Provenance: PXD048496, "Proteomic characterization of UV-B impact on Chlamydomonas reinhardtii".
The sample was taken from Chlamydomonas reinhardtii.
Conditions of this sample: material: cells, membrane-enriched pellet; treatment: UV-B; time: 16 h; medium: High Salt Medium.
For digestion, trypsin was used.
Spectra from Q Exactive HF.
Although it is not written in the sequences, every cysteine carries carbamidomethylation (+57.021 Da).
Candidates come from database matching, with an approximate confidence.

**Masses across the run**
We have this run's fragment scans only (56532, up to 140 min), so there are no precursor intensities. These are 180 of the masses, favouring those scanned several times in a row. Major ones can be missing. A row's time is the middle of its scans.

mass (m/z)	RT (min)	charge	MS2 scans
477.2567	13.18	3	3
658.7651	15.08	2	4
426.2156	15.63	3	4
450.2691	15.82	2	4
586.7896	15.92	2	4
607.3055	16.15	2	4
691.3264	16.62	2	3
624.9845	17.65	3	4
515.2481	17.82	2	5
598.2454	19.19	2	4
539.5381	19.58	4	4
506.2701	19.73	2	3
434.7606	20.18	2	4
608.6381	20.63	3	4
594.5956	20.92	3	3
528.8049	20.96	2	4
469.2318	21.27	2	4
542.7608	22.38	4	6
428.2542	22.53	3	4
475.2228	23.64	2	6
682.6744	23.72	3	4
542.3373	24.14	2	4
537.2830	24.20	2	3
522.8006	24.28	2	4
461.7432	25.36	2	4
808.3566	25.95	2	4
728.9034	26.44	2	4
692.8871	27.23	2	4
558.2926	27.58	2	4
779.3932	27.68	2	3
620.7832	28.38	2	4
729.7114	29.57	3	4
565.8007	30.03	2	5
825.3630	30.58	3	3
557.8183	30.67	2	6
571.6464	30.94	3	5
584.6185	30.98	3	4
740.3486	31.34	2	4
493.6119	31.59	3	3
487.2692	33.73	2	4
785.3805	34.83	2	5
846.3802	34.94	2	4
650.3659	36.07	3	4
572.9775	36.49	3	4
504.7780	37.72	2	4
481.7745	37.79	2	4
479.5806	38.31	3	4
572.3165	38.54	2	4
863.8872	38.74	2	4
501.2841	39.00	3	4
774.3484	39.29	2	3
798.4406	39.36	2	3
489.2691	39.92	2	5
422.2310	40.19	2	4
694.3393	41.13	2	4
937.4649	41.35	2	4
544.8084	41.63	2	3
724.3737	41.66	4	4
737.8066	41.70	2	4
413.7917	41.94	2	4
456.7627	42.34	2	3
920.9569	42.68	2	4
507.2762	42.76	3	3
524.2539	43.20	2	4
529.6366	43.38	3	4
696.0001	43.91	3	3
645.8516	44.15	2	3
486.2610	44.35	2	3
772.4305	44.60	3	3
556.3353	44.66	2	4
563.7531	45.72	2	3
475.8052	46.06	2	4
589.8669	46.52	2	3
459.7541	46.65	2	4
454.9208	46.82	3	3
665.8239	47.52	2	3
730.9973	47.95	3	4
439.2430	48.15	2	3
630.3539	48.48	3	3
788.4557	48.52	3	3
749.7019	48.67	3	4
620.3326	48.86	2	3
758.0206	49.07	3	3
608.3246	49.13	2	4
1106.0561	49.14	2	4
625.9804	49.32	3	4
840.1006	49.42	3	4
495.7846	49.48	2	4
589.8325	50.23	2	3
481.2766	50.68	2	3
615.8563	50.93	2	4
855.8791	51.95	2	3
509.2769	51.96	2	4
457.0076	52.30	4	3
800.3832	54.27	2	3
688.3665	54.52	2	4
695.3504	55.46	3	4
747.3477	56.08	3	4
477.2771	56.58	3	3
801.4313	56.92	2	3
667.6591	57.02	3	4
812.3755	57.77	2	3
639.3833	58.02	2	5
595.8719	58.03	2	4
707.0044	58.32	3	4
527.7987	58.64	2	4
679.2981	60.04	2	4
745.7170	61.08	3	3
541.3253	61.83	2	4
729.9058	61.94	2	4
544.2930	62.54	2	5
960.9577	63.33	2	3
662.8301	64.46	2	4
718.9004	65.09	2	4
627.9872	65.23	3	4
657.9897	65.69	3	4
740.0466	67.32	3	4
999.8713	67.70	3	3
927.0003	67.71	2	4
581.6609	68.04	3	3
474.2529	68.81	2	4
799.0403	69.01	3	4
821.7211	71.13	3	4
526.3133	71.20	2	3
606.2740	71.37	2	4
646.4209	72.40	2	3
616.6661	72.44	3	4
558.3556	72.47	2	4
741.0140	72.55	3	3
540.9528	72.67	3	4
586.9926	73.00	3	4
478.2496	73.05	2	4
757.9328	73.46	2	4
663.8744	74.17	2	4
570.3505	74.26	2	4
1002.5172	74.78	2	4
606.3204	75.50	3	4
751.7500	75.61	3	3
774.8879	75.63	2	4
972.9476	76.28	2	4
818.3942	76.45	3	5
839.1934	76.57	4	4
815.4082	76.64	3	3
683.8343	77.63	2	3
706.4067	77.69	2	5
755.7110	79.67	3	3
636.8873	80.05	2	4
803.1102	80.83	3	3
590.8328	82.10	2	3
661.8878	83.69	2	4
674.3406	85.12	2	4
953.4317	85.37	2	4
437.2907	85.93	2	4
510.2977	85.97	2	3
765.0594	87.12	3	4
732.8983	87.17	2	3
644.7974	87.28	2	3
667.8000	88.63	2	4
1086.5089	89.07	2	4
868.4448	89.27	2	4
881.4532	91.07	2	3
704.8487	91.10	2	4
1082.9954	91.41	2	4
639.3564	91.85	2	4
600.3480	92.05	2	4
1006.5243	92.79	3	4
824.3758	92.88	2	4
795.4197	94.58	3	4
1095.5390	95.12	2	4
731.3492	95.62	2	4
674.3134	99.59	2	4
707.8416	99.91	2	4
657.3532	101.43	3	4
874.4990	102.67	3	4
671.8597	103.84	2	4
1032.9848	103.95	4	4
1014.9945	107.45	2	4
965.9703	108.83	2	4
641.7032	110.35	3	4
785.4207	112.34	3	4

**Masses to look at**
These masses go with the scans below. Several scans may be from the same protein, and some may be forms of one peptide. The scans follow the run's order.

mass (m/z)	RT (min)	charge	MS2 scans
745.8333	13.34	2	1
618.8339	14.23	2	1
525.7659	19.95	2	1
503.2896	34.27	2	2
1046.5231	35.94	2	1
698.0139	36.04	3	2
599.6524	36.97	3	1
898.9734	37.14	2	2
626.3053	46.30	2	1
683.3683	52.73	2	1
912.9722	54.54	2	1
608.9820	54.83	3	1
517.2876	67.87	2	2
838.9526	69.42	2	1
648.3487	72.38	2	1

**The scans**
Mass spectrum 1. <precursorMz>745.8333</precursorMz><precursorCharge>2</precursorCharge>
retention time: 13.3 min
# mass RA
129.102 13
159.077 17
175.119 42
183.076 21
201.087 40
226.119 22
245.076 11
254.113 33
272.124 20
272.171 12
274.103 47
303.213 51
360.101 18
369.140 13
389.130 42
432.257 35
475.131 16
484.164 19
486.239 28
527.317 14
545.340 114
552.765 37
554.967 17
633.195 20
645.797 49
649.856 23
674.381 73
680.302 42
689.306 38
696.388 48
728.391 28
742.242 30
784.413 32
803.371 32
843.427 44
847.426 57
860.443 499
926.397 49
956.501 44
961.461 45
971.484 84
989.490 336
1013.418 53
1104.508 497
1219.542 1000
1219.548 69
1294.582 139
Explained peaks: 175.119 y1 | 303.213 y2 | 432.257 y3 | 545.340 y4 | 674.381 y5 | 860.443 y7 | 989.490 y8 | 1104.508 y9 | 552.765 y9 2+ | 1219.542 y10 | 645.797 y11 2+ | 689.306 y12 2+ | 201.087 b2 | 272.124 b3 | 728.391 y6-NH3 | 843.427 y7-NH3 | 971.484 y8-H2O | 486.239 y8-H2O 2+ | 680.302 y12-H2O 2+ | 183.076 b2-H2O | 254.113 b3-H2O | 369.140 b4-H2O | 484.164 b5-H2O | 159.077 internal-SA | 245.076 internal-DE | 274.103 internal-SAD | 360.101 internal-DDE | 389.130 internal-SADD | 475.131 internal-DDED
Leading candidate: [Acetyl]-ASADDEDAELEKR
Confidence: 85%
Competing matches: other (15%)
From: YdbS-like PH domain-containing protein (CHLRE_08g358540v5, A0A2K3DG80)

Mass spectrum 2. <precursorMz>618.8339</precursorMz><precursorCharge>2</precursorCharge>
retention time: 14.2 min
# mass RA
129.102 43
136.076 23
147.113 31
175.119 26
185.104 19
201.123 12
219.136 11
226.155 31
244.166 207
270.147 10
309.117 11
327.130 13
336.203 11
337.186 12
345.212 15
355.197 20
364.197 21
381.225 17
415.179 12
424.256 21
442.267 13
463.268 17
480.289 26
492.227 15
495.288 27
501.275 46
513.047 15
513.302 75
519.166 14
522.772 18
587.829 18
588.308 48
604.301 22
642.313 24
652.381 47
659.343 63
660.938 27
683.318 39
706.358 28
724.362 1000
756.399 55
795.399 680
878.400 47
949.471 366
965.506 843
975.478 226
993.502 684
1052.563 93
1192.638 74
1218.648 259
Explained peaks: 147.113 y1 | 244.166 y2 | 345.212 y3 | 442.267 y4 | 513.302 y5 | 1052.563 y10 | 185.104 b1 | 381.225 b3 | 480.289 b4 | 724.362 b6 | 795.399 b7 | 993.502 b9 | 129.102 y1-H2O | 226.155 y2-H2O | 424.256 y4-H2O | 495.288 y5-H2O | 364.197 b3-NH3 | 463.268 b4-NH3 | 706.358 b6-H2O | 975.478 b9-H2O | 965.506 a9 | 270.147 internal-APT | 415.179 internal-VEDA
Leading candidate: [Formyl]-RPVVEDAPTPK
Confidence: 85%
Competing matches: other (15%)
From: YdbS-like PH domain-containing protein (CHLRE_08g358540v5, A0A2K3DG80)

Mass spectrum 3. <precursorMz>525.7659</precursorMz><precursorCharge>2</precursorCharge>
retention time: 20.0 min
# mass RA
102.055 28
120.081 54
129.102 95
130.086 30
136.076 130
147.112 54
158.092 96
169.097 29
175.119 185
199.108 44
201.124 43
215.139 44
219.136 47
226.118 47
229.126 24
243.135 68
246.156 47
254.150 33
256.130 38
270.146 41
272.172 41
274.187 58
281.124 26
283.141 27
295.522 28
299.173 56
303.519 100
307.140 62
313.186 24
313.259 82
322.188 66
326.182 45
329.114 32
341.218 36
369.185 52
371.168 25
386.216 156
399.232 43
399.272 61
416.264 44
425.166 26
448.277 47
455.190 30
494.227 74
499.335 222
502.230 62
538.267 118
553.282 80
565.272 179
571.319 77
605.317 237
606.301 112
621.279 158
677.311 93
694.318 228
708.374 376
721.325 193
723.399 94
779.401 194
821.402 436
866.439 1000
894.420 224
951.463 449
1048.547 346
Explained peaks: 175.119 y1 | 322.188 y2 | 565.272 y4 | 283.141 y4 2+ | 694.318 y5 | 894.420 y7 | 951.463 y8 | 158.092 y1-NH3 | 226.118 b3-H2O | 129.102 a2 | 102.055 immonium E | 120.081 immonium F
Leading candidate: VGSIENEFR
Confidence: 98%
From: tRNA (guanine(37)-N1)-methyltransferase (CHLRE_16g672041v5, A0A2K3CU03)

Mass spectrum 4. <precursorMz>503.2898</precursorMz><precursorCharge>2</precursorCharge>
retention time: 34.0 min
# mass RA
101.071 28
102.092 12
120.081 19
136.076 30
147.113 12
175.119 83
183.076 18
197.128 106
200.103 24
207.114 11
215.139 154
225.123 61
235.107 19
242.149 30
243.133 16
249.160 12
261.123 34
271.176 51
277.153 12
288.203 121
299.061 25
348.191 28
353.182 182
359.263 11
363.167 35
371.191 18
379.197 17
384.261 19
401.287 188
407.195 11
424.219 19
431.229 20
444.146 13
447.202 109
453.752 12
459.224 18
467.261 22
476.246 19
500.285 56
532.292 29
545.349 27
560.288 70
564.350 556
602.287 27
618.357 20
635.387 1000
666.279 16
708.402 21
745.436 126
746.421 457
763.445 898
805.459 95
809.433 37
Explained peaks: 175.119 y1 | 288.203 y2 | 401.287 y3 | 564.350 y4 | 635.387 y5 | 763.445 y6 | 243.133 b2 | 371.191 b3 | 271.176 y2-NH3 | 384.261 y3-NH3 | 618.357 y5-NH3 | 746.421 y6-NH3 | 225.123 b2-H2O | 353.182 b3-H2O | 424.219 b4-H2O | 215.139 a2 | 200.103 internal-QA | 207.114 internal-AY-CO | 235.107 internal-AY | 242.149 internal-LQ | 249.160 internal-YI-CO | 277.153 internal-YI | 348.191 internal-AYI | 363.167 internal-QAY | 476.246 internal-LQAY | 101.071 immonium Q | 136.076 immonium Y
Leading candidate: ELQAYILR
Confidence: 99%
From: YdbS-like PH domain-containing protein (CHLRE_08g358540v5, A0A2K3DG80)

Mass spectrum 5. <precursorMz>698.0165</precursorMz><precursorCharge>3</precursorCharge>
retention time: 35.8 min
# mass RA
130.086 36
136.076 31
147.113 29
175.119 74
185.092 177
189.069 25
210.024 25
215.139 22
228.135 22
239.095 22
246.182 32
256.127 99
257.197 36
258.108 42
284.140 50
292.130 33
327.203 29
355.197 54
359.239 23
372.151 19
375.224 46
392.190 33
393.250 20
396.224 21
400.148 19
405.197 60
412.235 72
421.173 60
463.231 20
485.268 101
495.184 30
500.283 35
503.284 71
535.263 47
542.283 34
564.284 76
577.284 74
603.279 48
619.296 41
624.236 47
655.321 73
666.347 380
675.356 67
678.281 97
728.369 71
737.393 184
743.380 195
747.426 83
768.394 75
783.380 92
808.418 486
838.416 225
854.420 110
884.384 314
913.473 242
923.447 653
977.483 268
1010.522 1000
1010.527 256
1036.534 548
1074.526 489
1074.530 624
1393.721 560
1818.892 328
Explained peaks: 147.113 y1 | 246.182 y2 | 375.224 y3 | 503.284 y4 | 666.347 y5 | 737.393 y6 | 808.418 y7 | 923.447 y8 | 1036.534 y9 | 768.394 y13 2+ | 1818.892 y15 | 130.086 y1-NH3 | 485.268 y4-H2O | 185.092 b2-H2O | 256.127 b3-H2O | 258.108 internal-DAA | 372.151 internal-NEQ | 412.235 internal-PWK | 421.173 internal-YQE | 655.321 internal-PWKNE | 783.380 internal-PWKNEQ | 136.076 immonium Y
Leading candidate: TTAPWKNEQLDAAYQEVK
Confidence: 99%
From: YdbS-like PH domain-containing protein (CHLRE_08g358540v5, A0A2K3DG80)

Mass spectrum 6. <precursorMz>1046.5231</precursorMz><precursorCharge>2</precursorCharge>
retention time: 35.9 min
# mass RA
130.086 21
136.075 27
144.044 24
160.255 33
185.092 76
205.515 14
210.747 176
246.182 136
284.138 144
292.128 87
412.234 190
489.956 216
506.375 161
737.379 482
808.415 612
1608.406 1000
Same neutral mass as scan 5, at another charge and at about the same time. The peaks in common include scan 5's y2, y6 and y7.
Explained peaks: 246.182 y2 | 737.379 y6 | 808.415 y7 | 130.086 y1-NH3 | 185.092 b2-H2O | 412.234 internal-PWK | 136.075 immonium Y
Leading candidate: TTAPWKNEQLDAAYQEVK
Confidence: 60%
Competing matches: other (40%)
From: YdbS-like PH domain-containing protein (CHLRE_08g358540v5, A0A2K3DG80), if the peptide is right

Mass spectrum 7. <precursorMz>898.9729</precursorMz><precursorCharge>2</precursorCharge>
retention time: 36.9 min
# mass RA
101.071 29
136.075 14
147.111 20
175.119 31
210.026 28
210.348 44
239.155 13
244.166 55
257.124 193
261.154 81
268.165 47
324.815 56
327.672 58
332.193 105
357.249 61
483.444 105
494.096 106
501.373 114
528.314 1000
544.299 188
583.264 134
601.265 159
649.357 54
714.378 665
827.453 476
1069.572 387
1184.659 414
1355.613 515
Explained peaks: 147.111 y1 | 261.154 y3 | 332.193 y4 | 528.314 y6 | 714.378 y8 | 827.453 y9 | 1069.572 y11 | 257.124 b3 | 101.071 a2 | 268.165 internal-PVA
Leading candidate: GAQLTQEELLGEPVAGGK
Confidence: 90%
From: YdbS-like PH domain-containing protein (CHLRE_08g358540v5, A0A2K3DG80)

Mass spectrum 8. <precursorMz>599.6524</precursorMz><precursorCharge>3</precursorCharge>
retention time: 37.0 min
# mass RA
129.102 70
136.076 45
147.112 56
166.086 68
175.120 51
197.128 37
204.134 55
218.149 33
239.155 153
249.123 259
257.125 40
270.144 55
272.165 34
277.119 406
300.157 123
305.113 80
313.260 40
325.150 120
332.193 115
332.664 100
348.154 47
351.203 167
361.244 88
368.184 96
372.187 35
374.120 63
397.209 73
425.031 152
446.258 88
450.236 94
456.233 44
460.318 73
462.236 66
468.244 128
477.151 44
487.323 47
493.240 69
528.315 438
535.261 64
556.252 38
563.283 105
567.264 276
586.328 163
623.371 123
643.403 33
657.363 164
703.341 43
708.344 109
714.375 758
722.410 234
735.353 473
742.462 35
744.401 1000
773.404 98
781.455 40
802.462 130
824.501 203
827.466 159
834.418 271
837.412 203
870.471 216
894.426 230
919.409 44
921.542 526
The same neutral mass as scan 7, in a different charge state and at about the same time. Recurring here: that scan's b3, y1, y4, y6, y8 and y9.
Explained peaks: 147.112 y1 | 204.134 y2 | 332.193 y4 | 528.315 y6 | 657.363 y7 | 714.375 y8 | 827.466 y9 | 870.471 y17 2+ | 257.125 b3 | 129.102 y1-H2O | 300.157 internal-LGE | 397.209 internal-LGEP
Leading candidate: GAQLTQEELLGEPVAGGK
Confidence: 99%
From: YdbS-like PH domain-containing protein (CHLRE_08g358540v5, A0A2K3DG80)

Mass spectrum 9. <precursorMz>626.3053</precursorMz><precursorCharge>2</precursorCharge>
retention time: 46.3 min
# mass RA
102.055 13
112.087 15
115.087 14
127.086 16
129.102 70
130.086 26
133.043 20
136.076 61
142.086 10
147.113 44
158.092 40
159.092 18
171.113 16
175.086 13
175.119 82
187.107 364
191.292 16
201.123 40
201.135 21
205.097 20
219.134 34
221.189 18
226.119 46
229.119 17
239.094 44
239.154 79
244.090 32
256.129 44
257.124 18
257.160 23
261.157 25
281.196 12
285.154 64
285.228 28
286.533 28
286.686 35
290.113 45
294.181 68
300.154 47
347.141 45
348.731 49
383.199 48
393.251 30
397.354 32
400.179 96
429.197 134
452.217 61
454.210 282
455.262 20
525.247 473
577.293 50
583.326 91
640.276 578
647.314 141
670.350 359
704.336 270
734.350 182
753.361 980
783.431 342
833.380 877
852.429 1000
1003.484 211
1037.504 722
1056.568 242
Explained peaks: 147.113 y1 | 294.181 y2 | 454.210 y3 | 525.247 y4 | 640.276 y5 | 753.361 y6 | 852.429 y7 | 1037.504 y9 | 400.179 b4 | 129.102 y1-H2O | 130.086 y1-NH3 | 187.107 a2 | 201.123 internal-LD-CO | 229.119 internal-LD | 285.154 internal-VGQ | 300.154 internal-LDA | 133.043 immonium C(cam)
Leading candidate: DVGQVLDACFK
Confidence: 99%
From: Uncharacterized protein (CHLRE_09g393543v5, A8J091)

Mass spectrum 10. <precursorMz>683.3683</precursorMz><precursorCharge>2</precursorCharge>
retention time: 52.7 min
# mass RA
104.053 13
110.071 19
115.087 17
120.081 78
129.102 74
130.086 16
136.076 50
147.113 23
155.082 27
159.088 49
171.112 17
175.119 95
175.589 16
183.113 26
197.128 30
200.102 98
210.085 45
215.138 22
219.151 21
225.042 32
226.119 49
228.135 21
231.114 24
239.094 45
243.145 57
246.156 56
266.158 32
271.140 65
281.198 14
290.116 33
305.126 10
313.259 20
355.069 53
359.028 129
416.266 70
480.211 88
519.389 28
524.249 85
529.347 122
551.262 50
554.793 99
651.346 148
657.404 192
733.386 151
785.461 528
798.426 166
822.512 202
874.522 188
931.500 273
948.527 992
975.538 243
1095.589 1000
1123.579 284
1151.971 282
Explained peaks: 175.119 y1 | 416.266 y3 | 529.347 y4 | 657.404 y5 | 785.461 y6 | 948.527 y7 | 1095.589 y8 | 200.102 b3 | 271.140 b4 | 931.500 y7-NH3 | 115.087 a2 | 243.145 a4 | 120.081 immonium F | 136.076 immonium Y
Leading candidate: AAGAFYQQLLQR
Confidence: 99%
From: Uncharacterized protein (CHLRE_13g578100v5, A0A2K3D060)

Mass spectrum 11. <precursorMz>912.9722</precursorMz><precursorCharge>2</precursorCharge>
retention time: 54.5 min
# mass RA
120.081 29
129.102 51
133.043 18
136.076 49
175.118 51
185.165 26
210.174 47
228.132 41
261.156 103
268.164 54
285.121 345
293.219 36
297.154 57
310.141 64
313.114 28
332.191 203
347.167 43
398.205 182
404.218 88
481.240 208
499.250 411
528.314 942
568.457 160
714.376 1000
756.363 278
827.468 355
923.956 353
Relative to scan 8, this peptide measures about 27.99 Da heavier. Shared peaks include scan 8's y4, y6, y8 and y9. Moved by the same mass: scan 8's b3 to 285.121.
Explained peaks: 261.156 y3 | 332.191 y4 | 528.314 y6 | 714.376 y8 | 827.468 y9 | 285.121 b3 | 398.205 b4 | 499.250 b5 | 756.363 b7 | 129.102 y1-H2O | 481.240 b5-H2O | 268.164 internal-PVA
Leading candidate: [Formyl]-GAQLTQEELLGEPVAGGK
Confidence: 85%
Competing matches: other (15%)
From: YdbS-like PH domain-containing protein (CHLRE_08g358540v5, A0A2K3DG80)

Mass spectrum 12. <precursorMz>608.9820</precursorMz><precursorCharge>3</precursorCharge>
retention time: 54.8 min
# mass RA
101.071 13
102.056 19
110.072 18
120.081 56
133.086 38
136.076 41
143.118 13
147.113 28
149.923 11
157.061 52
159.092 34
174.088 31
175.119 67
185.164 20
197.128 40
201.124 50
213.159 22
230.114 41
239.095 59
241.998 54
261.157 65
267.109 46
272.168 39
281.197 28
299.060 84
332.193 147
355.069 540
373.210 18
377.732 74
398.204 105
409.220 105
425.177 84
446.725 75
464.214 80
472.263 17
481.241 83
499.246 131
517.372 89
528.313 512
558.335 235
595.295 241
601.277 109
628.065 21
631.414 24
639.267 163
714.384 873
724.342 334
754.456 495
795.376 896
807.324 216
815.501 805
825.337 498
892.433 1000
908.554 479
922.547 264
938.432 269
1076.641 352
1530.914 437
Explained peaks: 147.113 y1 | 261.157 y3 | 332.193 y4 | 528.313 y6 | 714.384 y8 | 157.061 b2 | 398.204 b4 | 499.246 b5 | 922.547 y10-H2O | 267.109 b3-H2O | 481.241 b5-H2O | 101.071 immonium Q | 102.056 immonium E
Leading candidate: [Formyl]-GAQLTQEELLGEPVAGGK
Confidence: 35%
Competing matches: other (65%)
From: YdbS-like PH domain-containing protein (CHLRE_08g358540v5, A0A2K3DG80), if the peptide is right

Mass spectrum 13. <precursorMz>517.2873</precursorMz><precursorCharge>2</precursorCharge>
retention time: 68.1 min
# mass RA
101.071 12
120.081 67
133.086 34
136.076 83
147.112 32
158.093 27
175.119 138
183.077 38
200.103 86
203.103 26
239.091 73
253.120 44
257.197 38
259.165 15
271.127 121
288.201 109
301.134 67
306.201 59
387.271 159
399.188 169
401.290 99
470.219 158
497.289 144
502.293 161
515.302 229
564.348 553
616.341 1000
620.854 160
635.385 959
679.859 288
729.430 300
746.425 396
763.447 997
Relative to scan 4, the neutral mass is about 27.99 Da heavier. Recurring here: scan 4's y1, y2, y3, y4, y5 and y6. Shifted by that mass: that scan's b2 to 271.127, b3 to 399.188.
Explained peaks: 175.119 y1 | 288.201 y2 | 401.290 y3 | 564.348 y4 | 635.385 y5 | 763.447 y6 | 271.127 b2 | 399.188 b3 | 470.219 b4 | 158.093 y1-NH3 | 746.425 y6-NH3 | 253.120 b2-H2O | 200.103 internal-QA | 101.071 immonium Q | 136.076 immonium Y
Leading candidate: [Formyl]-ELQAYILR
Confidence: 90%
From: YdbS-like PH domain-containing protein (CHLRE_08g358540v5, A0A2K3DG80)

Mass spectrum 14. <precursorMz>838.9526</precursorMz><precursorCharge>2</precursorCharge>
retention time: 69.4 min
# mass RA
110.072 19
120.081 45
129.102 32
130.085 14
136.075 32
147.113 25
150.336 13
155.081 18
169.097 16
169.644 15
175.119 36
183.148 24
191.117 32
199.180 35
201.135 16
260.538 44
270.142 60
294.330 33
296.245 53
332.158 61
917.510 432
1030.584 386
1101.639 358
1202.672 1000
Explained peaks: 175.119 y1 | 917.510 y8 | 1030.584 y9 | 1101.639 y10 | 1202.672 y11 | 191.117 a2 | 120.081 immonium F
Leading candidate: AFQQTALQELVTATR
Confidence: 90%
From: Uncharacterized protein (CHLRE_13g578100v5, A0A2K3D060)

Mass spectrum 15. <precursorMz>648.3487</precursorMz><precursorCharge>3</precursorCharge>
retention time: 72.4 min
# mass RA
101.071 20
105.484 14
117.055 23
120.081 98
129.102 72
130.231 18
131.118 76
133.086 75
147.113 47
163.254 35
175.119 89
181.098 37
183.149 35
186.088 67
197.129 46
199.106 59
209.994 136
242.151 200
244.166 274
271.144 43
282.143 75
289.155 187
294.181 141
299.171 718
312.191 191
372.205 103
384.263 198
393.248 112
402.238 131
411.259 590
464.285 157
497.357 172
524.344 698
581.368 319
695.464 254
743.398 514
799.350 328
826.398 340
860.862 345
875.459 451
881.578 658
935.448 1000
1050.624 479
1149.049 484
Explained peaks: none
Leading candidate: no confident match

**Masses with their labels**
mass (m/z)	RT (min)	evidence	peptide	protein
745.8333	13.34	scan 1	[Acetyl]-ASADDEDAELEKR	YdbS-like PH domain-containing protein (A0A2K3DG80)
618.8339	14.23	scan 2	[Formyl]-RPVVEDAPTPK	YdbS-like PH domain-containing protein (A0A2K3DG80)
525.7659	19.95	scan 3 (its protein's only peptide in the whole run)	VGSIENEFR	tRNA (guanine(37)-N1)-methyltransferase (A0A2K3CU03) (rests on one peptide)
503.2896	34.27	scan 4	ELQAYILR	YdbS-like PH domain-containing protein (A0A2K3DG80)
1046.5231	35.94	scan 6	TTAPWKNEQLDAAYQEVK (uncertain)	YdbS-like PH domain-containing protein (A0A2K3DG80), if the peptide is right
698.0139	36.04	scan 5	TTAPWKNEQLDAAYQEVK	YdbS-like PH domain-containing protein (A0A2K3DG80)
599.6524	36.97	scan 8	GAQLTQEELLGEPVAGGK	YdbS-like PH domain-containing protein (A0A2K3DG80)
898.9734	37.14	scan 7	GAQLTQEELLGEPVAGGK	YdbS-like PH domain-containing protein (A0A2K3DG80)
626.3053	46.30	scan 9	DVGQVLDACFK	Uncharacterized protein (A8J091)
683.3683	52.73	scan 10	AAGAFYQQLLQR	Uncharacterized protein (A0A2K3D060)
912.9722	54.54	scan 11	[Formyl]-GAQLTQEELLGEPVAGGK	YdbS-like PH domain-containing protein (A0A2K3DG80)
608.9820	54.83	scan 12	[Formyl]-GAQLTQEELLGEPVAGGK (only a guess)	YdbS-like PH domain-containing protein (A0A2K3DG80), if the peptide is right
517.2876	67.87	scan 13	[Formyl]-ELQAYILR	YdbS-like PH domain-containing protein (A0A2K3DG80)
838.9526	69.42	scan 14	AFQQTALQELVTATR	Uncharacterized protein (A0A2K3D060)
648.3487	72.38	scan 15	unlabelled	-

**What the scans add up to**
- Scans 1, 2, 4, 5, 7, 8, 11 and 13: 5 peptides of YdbS-like PH domain-containing protein (CHLRE_08g358540v5, A0A2K3DG80). These scans cover residues 36-48, 71-81, 148-165, 200-207 and 223-240 of its 247 residues. Scans 6 and 12 may belong here too.
- Scans 10 and 14: 2 peptides of Uncharacterized protein (CHLRE_13g578100v5, A0A2K3D060). These scans cover residues 287-301 and 389-400 of its 2279 residues.